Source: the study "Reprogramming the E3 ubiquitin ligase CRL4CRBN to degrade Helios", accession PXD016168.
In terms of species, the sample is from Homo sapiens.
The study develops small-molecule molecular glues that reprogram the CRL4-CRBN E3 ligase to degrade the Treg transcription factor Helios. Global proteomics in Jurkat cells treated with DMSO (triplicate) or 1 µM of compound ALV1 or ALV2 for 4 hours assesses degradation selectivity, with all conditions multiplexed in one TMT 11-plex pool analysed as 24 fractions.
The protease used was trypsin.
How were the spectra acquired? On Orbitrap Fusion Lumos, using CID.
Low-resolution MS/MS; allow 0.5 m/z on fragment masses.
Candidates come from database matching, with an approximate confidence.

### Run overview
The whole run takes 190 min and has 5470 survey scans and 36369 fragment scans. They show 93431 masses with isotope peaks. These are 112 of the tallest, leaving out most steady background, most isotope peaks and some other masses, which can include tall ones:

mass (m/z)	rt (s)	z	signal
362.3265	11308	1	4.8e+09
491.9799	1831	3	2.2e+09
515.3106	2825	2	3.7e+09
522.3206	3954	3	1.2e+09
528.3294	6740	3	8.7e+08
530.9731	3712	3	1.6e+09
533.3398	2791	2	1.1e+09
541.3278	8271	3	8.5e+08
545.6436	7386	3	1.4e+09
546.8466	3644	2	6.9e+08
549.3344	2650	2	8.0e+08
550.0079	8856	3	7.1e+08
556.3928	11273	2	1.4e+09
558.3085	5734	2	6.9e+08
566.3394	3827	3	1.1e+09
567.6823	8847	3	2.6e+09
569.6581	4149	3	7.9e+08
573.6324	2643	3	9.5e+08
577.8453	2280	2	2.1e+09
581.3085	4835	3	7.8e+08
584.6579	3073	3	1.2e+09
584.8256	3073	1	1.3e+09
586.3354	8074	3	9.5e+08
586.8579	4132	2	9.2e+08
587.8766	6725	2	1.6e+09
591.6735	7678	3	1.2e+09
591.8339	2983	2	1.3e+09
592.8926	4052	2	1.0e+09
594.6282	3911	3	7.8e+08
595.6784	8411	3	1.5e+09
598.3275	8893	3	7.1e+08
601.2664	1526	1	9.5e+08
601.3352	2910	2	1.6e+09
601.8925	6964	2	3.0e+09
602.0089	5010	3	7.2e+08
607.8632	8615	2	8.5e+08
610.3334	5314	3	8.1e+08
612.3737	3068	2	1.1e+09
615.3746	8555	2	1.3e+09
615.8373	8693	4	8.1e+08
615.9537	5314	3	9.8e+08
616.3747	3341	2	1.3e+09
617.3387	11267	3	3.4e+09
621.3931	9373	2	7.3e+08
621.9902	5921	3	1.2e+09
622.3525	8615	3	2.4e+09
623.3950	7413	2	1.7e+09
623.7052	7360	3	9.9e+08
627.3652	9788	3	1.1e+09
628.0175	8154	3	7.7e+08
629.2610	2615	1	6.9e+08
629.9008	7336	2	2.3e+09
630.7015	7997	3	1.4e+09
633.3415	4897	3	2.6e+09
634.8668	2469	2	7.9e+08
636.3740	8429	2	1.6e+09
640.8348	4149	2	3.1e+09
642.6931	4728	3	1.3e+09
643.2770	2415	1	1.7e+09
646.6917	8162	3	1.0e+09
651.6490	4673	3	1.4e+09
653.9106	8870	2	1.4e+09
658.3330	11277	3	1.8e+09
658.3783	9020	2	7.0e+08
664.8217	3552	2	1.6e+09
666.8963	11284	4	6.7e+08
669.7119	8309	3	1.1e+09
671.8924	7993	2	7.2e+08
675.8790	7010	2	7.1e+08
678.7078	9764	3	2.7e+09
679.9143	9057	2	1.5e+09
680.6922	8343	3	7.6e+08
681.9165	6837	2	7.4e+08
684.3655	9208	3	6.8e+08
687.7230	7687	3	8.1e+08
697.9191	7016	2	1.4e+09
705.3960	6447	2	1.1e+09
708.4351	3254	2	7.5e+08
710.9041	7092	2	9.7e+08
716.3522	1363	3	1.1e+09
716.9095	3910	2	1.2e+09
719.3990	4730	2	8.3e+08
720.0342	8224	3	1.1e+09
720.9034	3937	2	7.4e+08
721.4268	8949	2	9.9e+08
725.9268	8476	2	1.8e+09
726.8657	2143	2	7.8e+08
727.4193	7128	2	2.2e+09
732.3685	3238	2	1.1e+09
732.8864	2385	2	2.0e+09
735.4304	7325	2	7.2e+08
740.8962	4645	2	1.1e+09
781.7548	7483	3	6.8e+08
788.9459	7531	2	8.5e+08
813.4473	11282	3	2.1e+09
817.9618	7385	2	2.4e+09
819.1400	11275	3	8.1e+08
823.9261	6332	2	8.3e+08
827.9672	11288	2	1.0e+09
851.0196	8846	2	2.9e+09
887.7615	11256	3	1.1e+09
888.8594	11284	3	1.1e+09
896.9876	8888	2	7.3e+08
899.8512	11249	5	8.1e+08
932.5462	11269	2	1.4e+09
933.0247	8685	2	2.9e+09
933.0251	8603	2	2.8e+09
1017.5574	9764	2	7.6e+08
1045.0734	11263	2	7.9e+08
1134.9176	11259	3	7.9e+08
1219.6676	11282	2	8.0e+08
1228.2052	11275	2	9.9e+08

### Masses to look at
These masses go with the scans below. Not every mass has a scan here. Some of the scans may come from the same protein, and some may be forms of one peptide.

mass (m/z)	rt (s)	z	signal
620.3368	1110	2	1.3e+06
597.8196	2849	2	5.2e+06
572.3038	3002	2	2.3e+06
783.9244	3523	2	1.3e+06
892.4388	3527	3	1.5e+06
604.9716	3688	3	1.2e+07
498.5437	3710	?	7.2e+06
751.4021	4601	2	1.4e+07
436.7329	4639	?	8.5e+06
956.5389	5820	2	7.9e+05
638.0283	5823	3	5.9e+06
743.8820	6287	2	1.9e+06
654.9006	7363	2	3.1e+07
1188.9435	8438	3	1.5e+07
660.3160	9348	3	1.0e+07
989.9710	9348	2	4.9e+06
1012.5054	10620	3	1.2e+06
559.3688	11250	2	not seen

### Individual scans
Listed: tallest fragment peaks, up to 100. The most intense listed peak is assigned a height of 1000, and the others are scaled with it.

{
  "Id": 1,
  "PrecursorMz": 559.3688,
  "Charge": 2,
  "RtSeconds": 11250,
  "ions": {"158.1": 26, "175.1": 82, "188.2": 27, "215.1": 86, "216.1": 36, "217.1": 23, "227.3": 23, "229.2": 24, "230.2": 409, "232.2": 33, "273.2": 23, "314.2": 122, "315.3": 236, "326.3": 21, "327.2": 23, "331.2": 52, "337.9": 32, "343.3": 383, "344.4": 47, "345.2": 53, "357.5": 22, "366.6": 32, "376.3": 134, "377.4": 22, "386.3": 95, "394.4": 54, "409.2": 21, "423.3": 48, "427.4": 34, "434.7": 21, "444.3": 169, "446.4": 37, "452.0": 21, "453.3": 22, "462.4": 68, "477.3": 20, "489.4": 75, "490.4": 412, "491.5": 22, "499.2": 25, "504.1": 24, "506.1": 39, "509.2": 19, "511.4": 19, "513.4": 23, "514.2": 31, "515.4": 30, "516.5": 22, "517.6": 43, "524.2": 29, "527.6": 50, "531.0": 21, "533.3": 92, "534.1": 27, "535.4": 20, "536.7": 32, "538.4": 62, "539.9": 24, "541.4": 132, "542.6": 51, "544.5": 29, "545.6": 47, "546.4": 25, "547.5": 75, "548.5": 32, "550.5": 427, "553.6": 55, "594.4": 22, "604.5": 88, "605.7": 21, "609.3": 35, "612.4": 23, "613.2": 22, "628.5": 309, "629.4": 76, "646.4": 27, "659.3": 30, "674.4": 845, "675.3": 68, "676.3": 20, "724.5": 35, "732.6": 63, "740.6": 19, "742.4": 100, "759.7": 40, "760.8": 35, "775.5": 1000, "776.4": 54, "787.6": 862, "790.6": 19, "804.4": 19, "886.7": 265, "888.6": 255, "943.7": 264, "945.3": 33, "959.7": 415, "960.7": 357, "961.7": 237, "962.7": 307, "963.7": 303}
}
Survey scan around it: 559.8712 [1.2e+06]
First choice: (tmt)-LFAIIVGR
Estimated confidence: 99%
Other candidates: none
Assigned peaks: 175.1 y1, 215.1 y2-NH3, 232.2 y2, 314.2 y3-NH3, 315.3 a1, 331.2 y3, 343.3 b1, 444.3 y4, 462.4 a2, 490.4 b2, 491.5 b2 13C, 533.3 a3, 550.5 precursor-H2O 2+, 628.5 y6, 629.4 y6 13C, 674.4 b4, 675.3 b4 13C, 775.5 y7, 776.4 y7 13C, 787.6 b5, 886.7 b6, 943.7 b7

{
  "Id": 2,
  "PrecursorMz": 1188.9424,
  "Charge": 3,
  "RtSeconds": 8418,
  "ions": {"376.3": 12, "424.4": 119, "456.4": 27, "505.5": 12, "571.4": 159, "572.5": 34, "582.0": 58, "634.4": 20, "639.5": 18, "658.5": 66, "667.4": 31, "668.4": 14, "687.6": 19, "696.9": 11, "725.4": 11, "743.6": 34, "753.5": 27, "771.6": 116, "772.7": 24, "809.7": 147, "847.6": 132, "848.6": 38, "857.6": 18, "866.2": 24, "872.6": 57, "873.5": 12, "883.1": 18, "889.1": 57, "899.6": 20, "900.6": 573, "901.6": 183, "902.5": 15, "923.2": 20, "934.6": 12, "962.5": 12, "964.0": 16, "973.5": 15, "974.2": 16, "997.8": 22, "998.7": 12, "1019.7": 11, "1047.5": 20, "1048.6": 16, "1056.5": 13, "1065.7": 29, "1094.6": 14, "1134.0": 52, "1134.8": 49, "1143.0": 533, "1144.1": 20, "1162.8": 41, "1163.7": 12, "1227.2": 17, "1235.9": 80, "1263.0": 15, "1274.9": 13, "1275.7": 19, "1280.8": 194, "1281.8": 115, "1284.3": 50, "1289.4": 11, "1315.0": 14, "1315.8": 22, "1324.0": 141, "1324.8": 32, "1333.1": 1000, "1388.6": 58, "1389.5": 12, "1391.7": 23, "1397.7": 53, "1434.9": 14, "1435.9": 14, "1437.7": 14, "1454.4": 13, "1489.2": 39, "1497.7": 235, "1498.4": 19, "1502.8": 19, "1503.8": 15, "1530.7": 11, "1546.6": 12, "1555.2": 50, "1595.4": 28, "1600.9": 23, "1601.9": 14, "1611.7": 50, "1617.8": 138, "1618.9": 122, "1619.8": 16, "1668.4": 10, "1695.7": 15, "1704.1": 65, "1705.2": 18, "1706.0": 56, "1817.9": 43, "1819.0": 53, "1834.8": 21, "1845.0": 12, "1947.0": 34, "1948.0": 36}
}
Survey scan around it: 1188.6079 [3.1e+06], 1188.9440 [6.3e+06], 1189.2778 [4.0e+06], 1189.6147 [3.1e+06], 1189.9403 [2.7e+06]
First choice: (tmt)-LLDSLEPPGEPGPSTN(deam)IPENDTVDGREEK(tmt)
Estimated confidence: 40%
Other candidates: anything else [60%]
Assigned peaks: 424.4 y5 2+, 456.4 b2, 571.4 b3, 572.5 b3 13C, 582.0 y8 2+, 634.4 y3, 658.5 b4, 743.6 a5, 753.5 b5-H2O, 771.6 b5, 772.7 b5 13C, 809.7 y12 2+, 847.6 y5, 848.6 y5 13C, 866.2 y13 2+, 872.6 a6, 900.6 b6, 901.6 b6 13C, 997.8 b7, 998.7 b7 13C, 1143.0 y19 2+, 1162.8 y8, 1163.7 y8 13C, 1235.9 y21 2+, 1280.8 b10, 1281.8 b10 13C, 1333.1 y23 2+, 1391.7 y10, 1397.7 y24 2+, 1497.7 y26 2+, 1555.2 y27 2+, 1595.4 b28 2+, 1611.7 y28 2+, 1617.8 y12, 1817.9 b16-NH3, 1819.0 b16-NH3 13C, 1947.0 y15

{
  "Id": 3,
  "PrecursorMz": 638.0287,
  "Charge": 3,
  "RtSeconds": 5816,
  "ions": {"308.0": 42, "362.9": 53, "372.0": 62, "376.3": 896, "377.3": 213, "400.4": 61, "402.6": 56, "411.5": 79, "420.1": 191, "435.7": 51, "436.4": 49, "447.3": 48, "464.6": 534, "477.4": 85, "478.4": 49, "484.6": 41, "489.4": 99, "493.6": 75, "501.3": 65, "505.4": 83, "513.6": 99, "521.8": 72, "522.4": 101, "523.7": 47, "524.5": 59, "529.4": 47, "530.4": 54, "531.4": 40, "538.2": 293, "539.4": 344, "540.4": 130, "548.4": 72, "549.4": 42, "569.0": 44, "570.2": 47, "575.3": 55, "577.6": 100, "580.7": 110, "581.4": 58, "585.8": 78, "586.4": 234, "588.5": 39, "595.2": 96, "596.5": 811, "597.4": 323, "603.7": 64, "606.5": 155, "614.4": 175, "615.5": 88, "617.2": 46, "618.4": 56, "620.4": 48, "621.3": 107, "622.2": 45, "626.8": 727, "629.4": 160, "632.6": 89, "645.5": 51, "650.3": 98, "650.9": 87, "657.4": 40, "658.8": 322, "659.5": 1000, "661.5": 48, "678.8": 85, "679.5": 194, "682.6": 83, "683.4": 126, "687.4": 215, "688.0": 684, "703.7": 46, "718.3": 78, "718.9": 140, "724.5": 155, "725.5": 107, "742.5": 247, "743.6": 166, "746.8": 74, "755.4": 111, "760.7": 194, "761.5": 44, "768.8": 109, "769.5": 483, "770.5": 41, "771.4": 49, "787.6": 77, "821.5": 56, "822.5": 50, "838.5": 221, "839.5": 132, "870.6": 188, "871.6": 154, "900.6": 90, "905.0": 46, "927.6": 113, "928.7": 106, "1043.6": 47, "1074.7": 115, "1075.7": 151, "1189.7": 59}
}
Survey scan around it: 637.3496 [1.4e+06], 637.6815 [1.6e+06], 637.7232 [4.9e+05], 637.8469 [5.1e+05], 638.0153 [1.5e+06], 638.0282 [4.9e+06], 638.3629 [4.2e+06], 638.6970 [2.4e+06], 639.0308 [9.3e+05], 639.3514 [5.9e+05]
First choice: (tmt)-AVTLQQGFNQGYK(tmt)
Estimated confidence: 99%
Other candidates: none
Assigned peaks: 376.3 y1, 377.3 y1 13C, 400.4 b2, 464.6 b7 2+, 501.3 b3, 538.2 b8 2+, 539.4 y2, 540.4 y2 13C, 595.2 b9 2+, 596.5 y3, 597.4 y3 13C, 614.4 b4, 615.5 b4 13C, 658.8 b10 2+, 687.4 b11 2+, 724.5 y4, 742.5 b5, 821.5 y5-NH3, 838.5 y5, 839.5 y5 13C, 870.6 b6, 927.6 b7, 1074.7 b8

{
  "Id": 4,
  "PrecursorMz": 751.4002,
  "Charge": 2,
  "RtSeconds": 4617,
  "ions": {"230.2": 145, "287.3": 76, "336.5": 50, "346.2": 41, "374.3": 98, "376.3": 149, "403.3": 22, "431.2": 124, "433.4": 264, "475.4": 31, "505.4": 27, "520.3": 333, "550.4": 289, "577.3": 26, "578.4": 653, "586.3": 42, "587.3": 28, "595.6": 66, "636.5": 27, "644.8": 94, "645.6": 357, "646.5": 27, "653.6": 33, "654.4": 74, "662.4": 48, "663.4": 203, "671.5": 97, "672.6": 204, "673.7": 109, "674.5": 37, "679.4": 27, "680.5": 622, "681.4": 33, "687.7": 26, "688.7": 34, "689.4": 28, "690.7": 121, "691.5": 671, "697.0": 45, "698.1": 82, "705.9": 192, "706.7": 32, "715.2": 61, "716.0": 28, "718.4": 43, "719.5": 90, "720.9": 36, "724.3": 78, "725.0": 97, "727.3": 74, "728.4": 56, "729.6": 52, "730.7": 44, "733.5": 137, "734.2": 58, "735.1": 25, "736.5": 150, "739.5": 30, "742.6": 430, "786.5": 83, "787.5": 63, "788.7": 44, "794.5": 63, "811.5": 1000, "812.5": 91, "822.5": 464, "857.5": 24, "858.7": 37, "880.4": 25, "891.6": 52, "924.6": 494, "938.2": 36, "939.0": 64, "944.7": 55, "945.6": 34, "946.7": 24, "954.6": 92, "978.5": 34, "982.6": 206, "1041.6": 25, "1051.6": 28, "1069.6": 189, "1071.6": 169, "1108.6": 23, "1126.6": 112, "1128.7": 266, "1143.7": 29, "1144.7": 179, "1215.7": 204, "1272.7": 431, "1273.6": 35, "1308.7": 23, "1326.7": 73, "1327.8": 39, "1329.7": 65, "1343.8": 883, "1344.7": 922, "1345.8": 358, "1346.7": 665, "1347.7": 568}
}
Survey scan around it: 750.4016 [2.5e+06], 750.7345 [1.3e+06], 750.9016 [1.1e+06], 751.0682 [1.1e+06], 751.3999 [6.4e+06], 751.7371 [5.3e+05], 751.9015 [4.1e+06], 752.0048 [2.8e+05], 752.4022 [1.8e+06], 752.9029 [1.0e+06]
First choice: (tmt)-GSGFIMC(cam)SGK(tmt)
Estimated confidence: 99%
Other candidates: none
Assigned peaks: 287.3 b1, 346.2 a2, 374.3 b2, 376.3 y1, 403.3 a3, 431.2 b3, 433.4 y2, 520.3 y3, 550.4 a4, 578.4 b4, 662.4 y4-H2O, 663.4 y4-NH3 or a5, 680.5 y4, 681.4 y4 13C, 691.5 b5, 742.6 precursor-H2O 2+, 811.5 y5, 812.5 y5 13C, 822.5 b6, 924.6 y6, 954.6 a7, 982.6 b7, 1041.6 a8, 1051.6 b8-H2O, 1069.6 b8, 1071.6 y7, 1108.6 b9-H2O, 1126.6 b9, 1128.7 y8, 1215.7 y9

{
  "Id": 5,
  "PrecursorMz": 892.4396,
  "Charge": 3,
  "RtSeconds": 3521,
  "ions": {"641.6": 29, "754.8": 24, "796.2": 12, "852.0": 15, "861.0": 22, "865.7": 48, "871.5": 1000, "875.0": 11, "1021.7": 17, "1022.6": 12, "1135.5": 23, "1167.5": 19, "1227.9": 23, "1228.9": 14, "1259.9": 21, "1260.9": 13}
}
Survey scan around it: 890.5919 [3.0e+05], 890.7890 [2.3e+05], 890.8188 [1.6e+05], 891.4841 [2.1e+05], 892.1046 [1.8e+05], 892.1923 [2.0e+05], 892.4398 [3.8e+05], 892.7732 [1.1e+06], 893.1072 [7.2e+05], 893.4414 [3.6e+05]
First choice: (tmt)-IYQEEEM(ox)PESGAGSEFNRK(tmt)
Estimated confidence: 60%
Other candidates: anything else [40%]
Assigned peaks: 641.6 y10 2+, 754.8 y12 2+

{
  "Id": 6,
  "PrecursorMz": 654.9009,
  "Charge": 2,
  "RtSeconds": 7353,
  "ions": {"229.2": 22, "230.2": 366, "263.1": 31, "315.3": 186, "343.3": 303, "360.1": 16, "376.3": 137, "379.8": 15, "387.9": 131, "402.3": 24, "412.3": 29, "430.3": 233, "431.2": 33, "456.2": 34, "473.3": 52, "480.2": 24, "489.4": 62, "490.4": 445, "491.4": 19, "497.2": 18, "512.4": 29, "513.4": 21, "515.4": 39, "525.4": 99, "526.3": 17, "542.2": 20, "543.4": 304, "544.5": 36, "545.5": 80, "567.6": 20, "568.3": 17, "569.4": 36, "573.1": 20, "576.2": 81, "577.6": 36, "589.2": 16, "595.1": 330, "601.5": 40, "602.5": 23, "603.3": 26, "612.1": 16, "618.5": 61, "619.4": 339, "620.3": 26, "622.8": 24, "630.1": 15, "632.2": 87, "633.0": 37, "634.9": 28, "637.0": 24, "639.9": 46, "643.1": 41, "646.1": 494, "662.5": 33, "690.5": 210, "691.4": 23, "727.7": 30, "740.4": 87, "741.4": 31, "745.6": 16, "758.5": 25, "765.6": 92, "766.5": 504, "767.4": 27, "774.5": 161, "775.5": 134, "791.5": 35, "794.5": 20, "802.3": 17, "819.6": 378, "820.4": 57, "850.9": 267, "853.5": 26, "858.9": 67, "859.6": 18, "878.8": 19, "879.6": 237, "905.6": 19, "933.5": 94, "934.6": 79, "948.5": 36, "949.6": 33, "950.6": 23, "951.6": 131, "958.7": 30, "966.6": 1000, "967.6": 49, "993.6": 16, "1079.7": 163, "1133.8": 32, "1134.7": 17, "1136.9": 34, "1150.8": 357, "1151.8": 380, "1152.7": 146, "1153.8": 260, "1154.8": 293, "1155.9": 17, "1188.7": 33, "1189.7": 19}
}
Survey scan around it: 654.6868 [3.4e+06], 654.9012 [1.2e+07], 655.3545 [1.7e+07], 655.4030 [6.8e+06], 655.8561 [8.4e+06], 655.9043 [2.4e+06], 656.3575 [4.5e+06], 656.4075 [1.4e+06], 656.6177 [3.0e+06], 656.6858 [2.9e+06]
First choice: (tmt)-ISLFENK(tmt)
Estimated confidence: 99%
Other candidates: none
Assigned peaks: 315.3 a1, 343.3 b1, 376.3 y1, 402.3 a2, 412.3 b2-H2O, 430.3 b2, 431.2 b2 13C, 473.3 y2-NH3, 490.4 y2, 491.4 y2 13C, 515.4 a3, 525.4 b3-H2O, 526.3 b3-H2O 13C, 543.4 b3, 544.5 b3 13C, 601.5 y3-H2O, 619.4 y3, 620.3 y3 13C, 646.1 precursor-H2O 2+, 662.5 a4, 690.5 b4, 691.4 b4 13C, 766.5 y4, 767.4 y4 13C, 791.5 a5, 819.6 b5, 820.4 b5 13C, 879.6 y5, 933.5 b6, 948.5 y6-H2O, 966.6 y6, 967.6 y6 13C

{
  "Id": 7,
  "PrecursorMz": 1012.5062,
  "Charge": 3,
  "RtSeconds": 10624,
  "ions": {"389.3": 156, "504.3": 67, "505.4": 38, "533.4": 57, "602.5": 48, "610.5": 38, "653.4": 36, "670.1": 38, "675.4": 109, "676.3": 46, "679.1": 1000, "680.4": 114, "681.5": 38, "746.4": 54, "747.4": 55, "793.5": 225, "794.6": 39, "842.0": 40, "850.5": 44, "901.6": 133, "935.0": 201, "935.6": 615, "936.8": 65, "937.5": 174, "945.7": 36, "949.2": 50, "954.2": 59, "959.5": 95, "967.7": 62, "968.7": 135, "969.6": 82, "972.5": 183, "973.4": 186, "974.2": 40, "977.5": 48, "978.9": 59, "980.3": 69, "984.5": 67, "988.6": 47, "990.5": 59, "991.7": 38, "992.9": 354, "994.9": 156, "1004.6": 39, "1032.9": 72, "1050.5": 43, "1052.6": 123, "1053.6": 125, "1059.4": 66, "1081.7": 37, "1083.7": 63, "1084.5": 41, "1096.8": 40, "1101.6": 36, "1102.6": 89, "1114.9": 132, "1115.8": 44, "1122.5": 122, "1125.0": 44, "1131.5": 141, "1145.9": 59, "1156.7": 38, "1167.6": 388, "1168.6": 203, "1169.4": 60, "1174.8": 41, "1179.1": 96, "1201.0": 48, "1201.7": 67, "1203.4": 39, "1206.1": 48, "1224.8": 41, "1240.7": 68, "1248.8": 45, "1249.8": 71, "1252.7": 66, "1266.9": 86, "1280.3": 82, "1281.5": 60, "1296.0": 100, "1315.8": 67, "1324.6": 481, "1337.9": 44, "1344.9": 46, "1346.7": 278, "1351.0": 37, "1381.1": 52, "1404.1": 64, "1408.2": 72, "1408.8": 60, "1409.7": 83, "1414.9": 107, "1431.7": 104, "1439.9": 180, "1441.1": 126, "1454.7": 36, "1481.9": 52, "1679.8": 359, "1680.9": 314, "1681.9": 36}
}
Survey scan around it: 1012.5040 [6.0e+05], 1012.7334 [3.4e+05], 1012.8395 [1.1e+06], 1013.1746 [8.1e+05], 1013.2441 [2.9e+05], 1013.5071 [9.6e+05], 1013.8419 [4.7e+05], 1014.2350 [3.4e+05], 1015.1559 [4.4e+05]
First choice: (tmt)-DTSFLGSDDIGNIDVREPELEDLTR
Estimated confidence: 99%
Other candidates: none
Assigned peaks: 389.3 y3, 504.3 y4, 533.4 b3, 679.1 y11 2+, 680.4 b4, 681.5 b4 13C, 746.4 y6, 793.5 b5, 794.6 b5 13C, 850.5 b6, 935.0 y16 2+, 937.5 b7, 972.5 y8, 992.9 y17 2+, 1052.6 b8, 1101.6 y9, 1122.5 y20 2+, 1167.6 b9, 1168.6 b9 13C, 1240.7 y10-NH3, 1266.9 b21 2+, 1296.0 y23 2+, 1324.6 b22 2+, 1431.7 b24 2+, 1679.8 b14, 1680.9 b14 13C

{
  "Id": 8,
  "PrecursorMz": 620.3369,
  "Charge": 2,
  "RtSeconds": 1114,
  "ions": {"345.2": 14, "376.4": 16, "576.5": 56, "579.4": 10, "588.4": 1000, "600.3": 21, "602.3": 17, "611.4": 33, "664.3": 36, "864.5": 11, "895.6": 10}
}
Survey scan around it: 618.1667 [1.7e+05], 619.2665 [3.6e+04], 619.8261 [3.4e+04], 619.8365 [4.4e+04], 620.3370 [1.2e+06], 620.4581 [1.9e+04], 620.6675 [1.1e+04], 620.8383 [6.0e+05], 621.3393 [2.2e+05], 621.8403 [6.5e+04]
First choice: (tmt)-DGM(ox)DTVK(tmt)
Estimated confidence: 90%
Other candidates: none
Assigned peaks: 345.2 b1, 376.4 y1, 576.5 y3, 611.4 precursor-H2O 2+, 664.3 b4, 864.5 b6, 895.6 y6

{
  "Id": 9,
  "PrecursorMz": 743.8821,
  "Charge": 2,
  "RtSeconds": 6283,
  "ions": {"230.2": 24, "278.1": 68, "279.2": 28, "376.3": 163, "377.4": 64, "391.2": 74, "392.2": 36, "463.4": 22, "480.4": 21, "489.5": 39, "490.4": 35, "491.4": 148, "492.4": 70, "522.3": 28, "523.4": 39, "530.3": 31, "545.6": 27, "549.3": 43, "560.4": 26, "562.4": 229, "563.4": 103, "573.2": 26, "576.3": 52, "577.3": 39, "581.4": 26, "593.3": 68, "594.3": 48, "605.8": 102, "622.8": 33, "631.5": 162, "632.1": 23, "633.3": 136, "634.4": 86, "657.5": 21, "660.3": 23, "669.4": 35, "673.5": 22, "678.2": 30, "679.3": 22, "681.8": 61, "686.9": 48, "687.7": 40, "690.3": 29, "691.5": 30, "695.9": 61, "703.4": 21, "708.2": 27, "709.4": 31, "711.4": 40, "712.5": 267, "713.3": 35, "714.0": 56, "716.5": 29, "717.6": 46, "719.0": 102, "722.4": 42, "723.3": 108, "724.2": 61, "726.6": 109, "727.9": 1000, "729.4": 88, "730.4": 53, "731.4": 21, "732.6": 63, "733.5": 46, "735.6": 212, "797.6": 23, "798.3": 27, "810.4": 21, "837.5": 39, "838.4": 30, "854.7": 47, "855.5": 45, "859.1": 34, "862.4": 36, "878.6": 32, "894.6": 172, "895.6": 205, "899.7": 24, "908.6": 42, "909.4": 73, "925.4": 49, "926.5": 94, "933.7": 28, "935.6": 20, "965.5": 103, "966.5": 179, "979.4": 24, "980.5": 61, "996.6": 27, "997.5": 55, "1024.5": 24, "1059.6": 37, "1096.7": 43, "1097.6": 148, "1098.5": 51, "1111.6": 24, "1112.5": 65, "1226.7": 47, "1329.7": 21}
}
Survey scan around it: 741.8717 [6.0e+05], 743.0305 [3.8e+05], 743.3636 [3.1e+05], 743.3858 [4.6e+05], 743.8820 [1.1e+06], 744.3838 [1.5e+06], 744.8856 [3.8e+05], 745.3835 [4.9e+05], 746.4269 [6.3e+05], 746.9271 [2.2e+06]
First choice: YNIMAFNAADK(tmt)
Estimated confidence: 99%
Other candidates: none
Assigned peaks: 278.1 b2, 376.3 y1, 391.2 b3, 491.4 y2, 522.3 b4, 562.4 y3, 563.4 y3 13C, 576.3 b5-NH3, 593.3 b5, 605.8 y9 2+, 633.3 y4, 712.5 a6, 722.4 b6-H2O, 723.3 b6-NH3, 724.2 b6-NH3 13C, 729.4 y5-H2O, 837.5 b7-NH3, 894.6 y6, 925.4 b8, 965.5 y7, 979.4 b9-NH3, 996.6 b9, 1096.7 y8, 1111.6 b10

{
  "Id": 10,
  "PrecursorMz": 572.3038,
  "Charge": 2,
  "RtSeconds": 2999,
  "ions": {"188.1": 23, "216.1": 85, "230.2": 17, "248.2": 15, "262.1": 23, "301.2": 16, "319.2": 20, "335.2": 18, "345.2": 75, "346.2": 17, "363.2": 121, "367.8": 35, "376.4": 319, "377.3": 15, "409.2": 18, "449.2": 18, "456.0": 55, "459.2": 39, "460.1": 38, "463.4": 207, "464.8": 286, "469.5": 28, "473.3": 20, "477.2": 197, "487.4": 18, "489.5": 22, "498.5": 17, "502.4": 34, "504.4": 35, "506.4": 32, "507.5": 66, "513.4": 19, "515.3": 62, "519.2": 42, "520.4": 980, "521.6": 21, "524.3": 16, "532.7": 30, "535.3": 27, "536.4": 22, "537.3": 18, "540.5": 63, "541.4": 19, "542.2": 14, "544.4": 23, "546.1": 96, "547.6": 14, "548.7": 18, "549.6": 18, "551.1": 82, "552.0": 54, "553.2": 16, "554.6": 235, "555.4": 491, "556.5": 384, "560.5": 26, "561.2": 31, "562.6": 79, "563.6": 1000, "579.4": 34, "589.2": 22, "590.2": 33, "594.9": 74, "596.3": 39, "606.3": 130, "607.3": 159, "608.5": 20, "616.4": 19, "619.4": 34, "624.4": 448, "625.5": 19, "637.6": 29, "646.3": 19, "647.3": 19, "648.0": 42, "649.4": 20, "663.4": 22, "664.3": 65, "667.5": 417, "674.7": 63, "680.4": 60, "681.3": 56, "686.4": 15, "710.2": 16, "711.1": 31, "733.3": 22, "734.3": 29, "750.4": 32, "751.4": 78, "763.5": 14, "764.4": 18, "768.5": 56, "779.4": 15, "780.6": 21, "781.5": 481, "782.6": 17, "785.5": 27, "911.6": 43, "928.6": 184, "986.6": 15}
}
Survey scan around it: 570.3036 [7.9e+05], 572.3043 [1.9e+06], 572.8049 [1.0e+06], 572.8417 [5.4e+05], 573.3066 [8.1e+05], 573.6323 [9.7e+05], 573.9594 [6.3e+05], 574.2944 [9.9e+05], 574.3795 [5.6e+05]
First choice: NTFNFGSK(tmt)
Estimated confidence: 99%
Other candidates: none
Assigned peaks: 188.1 a2, 216.1 b2, 345.2 b3-H2O, 363.2 b3, 376.4 y1, 377.3 y1 13C, 459.2 b4-H2O, 463.4 y2, 464.8 y6 2+, 477.2 b4, 502.4 y3-H2O, 520.4 y3, 521.6 y3 13C, 563.6 precursor-H2O 2+, 596.3 a5, 606.3 b5-H2O, 607.3 b5-NH3, 608.5 b5-NH3 13C, 624.4 b5, 625.5 b5 13C, 649.4 y4-H2O, 663.4 b6-H2O, 664.3 b6-NH3, 667.5 y4, 750.4 b7-H2O, 751.4 b7-NH3, 768.5 b7, 781.5 y5, 782.6 y5 13C, 911.6 y6-NH3, 928.6 y6

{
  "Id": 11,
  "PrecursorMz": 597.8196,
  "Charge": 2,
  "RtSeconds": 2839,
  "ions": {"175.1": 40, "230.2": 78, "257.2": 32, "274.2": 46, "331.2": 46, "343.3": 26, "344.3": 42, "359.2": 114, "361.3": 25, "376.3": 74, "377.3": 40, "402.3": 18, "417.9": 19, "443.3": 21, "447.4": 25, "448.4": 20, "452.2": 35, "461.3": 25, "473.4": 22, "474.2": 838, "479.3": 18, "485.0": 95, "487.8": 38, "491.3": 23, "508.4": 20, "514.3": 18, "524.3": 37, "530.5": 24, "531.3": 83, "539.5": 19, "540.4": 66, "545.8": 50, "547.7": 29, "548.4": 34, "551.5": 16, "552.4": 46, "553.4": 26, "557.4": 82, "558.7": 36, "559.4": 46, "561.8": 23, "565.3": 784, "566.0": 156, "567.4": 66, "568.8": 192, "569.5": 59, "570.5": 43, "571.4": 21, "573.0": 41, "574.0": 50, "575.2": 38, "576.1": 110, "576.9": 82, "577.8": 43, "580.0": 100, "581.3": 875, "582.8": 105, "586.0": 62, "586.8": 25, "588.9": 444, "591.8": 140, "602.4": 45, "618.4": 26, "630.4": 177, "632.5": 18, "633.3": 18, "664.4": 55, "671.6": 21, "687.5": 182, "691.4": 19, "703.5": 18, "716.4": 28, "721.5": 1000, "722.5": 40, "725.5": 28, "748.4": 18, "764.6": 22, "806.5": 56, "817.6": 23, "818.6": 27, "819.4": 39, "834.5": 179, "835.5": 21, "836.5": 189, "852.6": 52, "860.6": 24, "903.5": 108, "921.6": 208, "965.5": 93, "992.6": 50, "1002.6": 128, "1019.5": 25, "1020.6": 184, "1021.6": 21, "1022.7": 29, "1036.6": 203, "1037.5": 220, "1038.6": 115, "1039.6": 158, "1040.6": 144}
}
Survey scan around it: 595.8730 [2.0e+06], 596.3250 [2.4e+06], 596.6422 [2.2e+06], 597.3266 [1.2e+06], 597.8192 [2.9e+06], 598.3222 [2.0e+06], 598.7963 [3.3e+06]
First choice: (tmt)-EDGVGFSVR
Estimated confidence: 99%
Other candidates: none
Assigned peaks: 257.2 y2-NH3, 274.2 y2, 331.2 a1, 343.3 y3-H2O, 344.3 y3-NH3, 359.2 b1, 361.3 y3, 474.2 b2, 491.3 y4-NH3, 508.4 y4, 531.3 b3, 548.4 y5-NH3, 565.3 y5, 588.9 precursor-H2O 2+, 602.4 a4, 630.4 b4, 664.4 y6, 687.5 b5, 703.5 y7-H2O, 721.5 y7, 722.5 y7 13C, 806.5 a6, 818.6 y8-H2O, 819.4 y8-NH3, 834.5 b6, 835.5 b6 13C, 836.5 y8, 903.5 b7-H2O, 921.6 b7, 992.6 a8, 1002.6 b8-H2O, 1020.6 b8, 1021.6 b8 13C

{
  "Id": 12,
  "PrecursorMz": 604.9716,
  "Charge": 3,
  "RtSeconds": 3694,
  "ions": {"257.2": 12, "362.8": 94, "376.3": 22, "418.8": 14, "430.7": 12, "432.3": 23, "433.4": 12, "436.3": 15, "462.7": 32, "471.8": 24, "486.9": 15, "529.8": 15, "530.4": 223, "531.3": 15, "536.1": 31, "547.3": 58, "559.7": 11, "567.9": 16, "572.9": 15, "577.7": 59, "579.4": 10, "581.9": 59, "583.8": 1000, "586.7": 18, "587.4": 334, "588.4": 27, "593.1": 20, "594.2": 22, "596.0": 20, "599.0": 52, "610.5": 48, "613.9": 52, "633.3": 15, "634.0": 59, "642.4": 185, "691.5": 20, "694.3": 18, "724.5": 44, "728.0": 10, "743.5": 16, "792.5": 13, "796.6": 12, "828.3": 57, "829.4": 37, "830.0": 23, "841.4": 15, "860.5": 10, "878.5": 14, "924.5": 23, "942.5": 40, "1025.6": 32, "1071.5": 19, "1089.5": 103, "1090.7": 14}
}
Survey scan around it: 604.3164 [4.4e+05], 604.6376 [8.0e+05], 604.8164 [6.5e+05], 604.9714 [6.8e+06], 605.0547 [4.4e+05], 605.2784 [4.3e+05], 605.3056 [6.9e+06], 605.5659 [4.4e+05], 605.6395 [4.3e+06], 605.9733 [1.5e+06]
First choice: (tmt)-SDDM(ox)FTFHGPGK(tmt)
Estimated confidence: 99%
Other candidates: none
Assigned peaks: 362.8 y5 2+, 376.3 y1, 432.3 b2, 462.7 b6-H2O 2+, 471.8 b6 2+, 530.4 y3, 531.3 y3 13C, 547.3 b3, 587.4 y4, 588.4 y4 13C, 613.9 b8 2+, 642.4 b9 2+, 724.5 y5, 924.5 b6-H2O, 942.5 b6, 1089.5 b7, 1090.7 b7 13C

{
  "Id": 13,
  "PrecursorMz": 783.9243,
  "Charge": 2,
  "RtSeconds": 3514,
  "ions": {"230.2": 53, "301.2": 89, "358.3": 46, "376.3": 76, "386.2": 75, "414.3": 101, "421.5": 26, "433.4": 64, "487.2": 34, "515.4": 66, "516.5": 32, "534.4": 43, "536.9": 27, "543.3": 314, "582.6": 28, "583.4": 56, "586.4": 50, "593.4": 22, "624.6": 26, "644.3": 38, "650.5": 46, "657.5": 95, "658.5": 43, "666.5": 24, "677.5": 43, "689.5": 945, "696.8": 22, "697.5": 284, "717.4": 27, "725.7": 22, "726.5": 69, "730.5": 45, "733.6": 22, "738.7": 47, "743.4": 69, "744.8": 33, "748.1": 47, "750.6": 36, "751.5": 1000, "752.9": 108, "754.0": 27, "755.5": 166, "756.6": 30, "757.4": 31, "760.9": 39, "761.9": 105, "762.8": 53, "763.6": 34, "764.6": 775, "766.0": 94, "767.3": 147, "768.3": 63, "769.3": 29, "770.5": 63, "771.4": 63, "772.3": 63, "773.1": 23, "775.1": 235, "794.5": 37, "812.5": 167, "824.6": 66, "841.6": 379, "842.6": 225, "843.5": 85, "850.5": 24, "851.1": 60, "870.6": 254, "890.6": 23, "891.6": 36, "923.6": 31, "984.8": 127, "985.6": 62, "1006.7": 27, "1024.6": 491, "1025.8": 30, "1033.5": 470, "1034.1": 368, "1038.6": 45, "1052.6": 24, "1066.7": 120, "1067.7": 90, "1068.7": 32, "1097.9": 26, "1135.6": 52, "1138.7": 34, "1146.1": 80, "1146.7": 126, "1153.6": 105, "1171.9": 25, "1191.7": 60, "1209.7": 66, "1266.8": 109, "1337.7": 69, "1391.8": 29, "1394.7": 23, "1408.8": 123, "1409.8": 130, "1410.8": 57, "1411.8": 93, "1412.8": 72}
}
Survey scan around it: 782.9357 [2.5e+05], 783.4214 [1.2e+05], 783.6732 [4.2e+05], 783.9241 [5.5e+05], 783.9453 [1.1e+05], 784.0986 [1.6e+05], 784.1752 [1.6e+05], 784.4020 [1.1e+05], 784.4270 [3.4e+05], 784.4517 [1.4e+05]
First choice: (tmt)-AIEPN(deam)DYTGK(tmt)
Estimated confidence: 98%
Other candidates: none
Assigned peaks: 301.2 b1, 376.3 y1, 414.3 b2, 433.4 y2, 515.4 a3, 534.4 y3, 543.3 b3, 697.5 y4, 755.5 b5, 756.6 b5 13C, 775.1 precursor-H2O 2+, 794.5 y5-H2O, 812.5 y5, 870.6 b6, 1006.7 y7-H2O, 1024.6 y7, 1025.8 y7 13C, 1033.5 b7, 1135.6 y8-H2O, 1153.6 y8, 1191.7 b9, 1266.8 y9

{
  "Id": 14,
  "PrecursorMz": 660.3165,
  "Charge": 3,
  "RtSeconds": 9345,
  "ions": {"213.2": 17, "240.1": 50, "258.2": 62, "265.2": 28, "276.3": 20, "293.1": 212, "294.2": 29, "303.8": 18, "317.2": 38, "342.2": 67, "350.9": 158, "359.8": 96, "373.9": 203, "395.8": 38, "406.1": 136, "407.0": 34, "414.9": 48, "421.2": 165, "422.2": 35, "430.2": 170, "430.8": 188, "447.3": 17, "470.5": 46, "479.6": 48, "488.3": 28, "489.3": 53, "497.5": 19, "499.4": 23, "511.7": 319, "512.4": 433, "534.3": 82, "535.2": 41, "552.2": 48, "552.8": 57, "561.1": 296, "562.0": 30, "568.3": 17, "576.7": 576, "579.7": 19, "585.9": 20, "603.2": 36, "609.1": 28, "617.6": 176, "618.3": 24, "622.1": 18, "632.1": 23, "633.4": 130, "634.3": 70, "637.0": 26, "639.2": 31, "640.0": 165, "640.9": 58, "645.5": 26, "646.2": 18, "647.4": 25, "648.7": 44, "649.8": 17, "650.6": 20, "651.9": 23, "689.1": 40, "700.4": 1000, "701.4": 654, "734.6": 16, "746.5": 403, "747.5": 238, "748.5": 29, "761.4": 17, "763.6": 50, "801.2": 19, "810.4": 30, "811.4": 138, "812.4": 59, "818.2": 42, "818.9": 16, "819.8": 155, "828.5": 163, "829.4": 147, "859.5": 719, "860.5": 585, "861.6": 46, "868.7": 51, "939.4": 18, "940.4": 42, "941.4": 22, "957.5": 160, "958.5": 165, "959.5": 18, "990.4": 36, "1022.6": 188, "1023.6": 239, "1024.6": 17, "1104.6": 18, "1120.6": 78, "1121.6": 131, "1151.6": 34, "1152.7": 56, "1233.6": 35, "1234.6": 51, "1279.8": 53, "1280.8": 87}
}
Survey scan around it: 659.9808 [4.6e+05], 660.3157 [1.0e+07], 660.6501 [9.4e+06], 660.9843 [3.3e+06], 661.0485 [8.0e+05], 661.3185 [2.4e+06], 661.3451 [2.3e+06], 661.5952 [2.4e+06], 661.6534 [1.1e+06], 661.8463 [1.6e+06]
First choice: (tmt)-GC(cam)WILYEQPNFEGH
Estimated confidence: 99%
Other candidates: none
Assigned peaks: 213.2 y2, 342.2 y3, 350.9 y6 2+, 373.9 b4 2+, 414.9 y7 2+, 489.3 y4, 511.7 b6 2+, 561.1 y9 2+, 576.7 b7 2+, 603.2 y5, 617.6 y10 2+, 633.4 b3, 634.3 b3 13C, 700.4 y6, 746.5 b4, 747.5 b4 13C, 811.4 y7-NH3, 812.4 y7-NH3 13C, 819.8 b11 2+, 828.5 y7, 859.5 b5, 940.4 y8-NH3, 941.4 y8-NH3 13C, 957.5 y8, 1022.6 b6, 1120.6 y9, 1151.6 b7, 1233.6 y10, 1279.8 b8

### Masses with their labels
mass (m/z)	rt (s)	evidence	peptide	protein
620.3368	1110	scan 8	(tmt)-DGM(ox)DTVK(tmt)	RANBP2
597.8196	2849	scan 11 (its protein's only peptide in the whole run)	(tmt)-EDGVGFSVR	KIF21B (rests on one peptide)
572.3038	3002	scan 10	NTFNFGSK(tmt)	RANBP2
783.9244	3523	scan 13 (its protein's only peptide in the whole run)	(tmt)-AIEPN(deam)DYTGK(tmt)	GGCT (rests on one peptide)
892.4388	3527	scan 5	(tmt)-IYQEEEM(ox)PESGAGSEFNRK(tmt) (uncertain)	GTF2F1, if the peptide is right
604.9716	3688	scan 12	(tmt)-SDDM(ox)FTFHGPGK(tmt)	RANBP2
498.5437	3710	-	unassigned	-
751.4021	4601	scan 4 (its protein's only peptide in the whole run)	(tmt)-GSGFIMC(cam)SGK(tmt)	RNF220 (rests on one peptide)
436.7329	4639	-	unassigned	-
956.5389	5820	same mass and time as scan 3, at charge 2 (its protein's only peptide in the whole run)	(tmt)-AVTLQQGFNQGYK(tmt)	YAE1 (rests on one peptide)
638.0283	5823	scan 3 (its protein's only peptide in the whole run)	(tmt)-AVTLQQGFNQGYK(tmt)	YAE1 (rests on one peptide)
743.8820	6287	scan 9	YNIMAFNAADK(tmt)	GTF2F1
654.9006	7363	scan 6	(tmt)-ISLFENK(tmt)	CRYBG1
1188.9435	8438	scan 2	(tmt)-LLDSLEPPGEPGPSTN(deam)IPENDTVDGREEK(tmt) (only a guess)	TFG, if the peptide is right
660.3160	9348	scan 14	(tmt)-GC(cam)WILYEQPNFEGH	CRYBG1
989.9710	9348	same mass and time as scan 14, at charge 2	(tmt)-GC(cam)WILYEQPNFEGH	CRYBG1
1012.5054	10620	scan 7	(tmt)-DTSFLGSDDIGNIDVREPELEDLTR	RANBP2
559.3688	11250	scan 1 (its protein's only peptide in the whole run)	(tmt)-LFAIIVGR	OMA1 (rests on one peptide)

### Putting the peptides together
- Scans 6 and 14: 2 peptides of Beta/gamma crystallin domain-containing protein 1 (CRYBG1, Q9Y4K1). These scans cover residues 681-687 and 1470-1483 of its 2131 residues.
- Scans 7, 8, 10 and 12: 4 peptides of E3 SUMO-protein ligase RanBP2 (RANBP2, P49792). These scans cover residues 397-421, 1097-1104, 1128-1139 and 3194-3200 of its 3224 residues.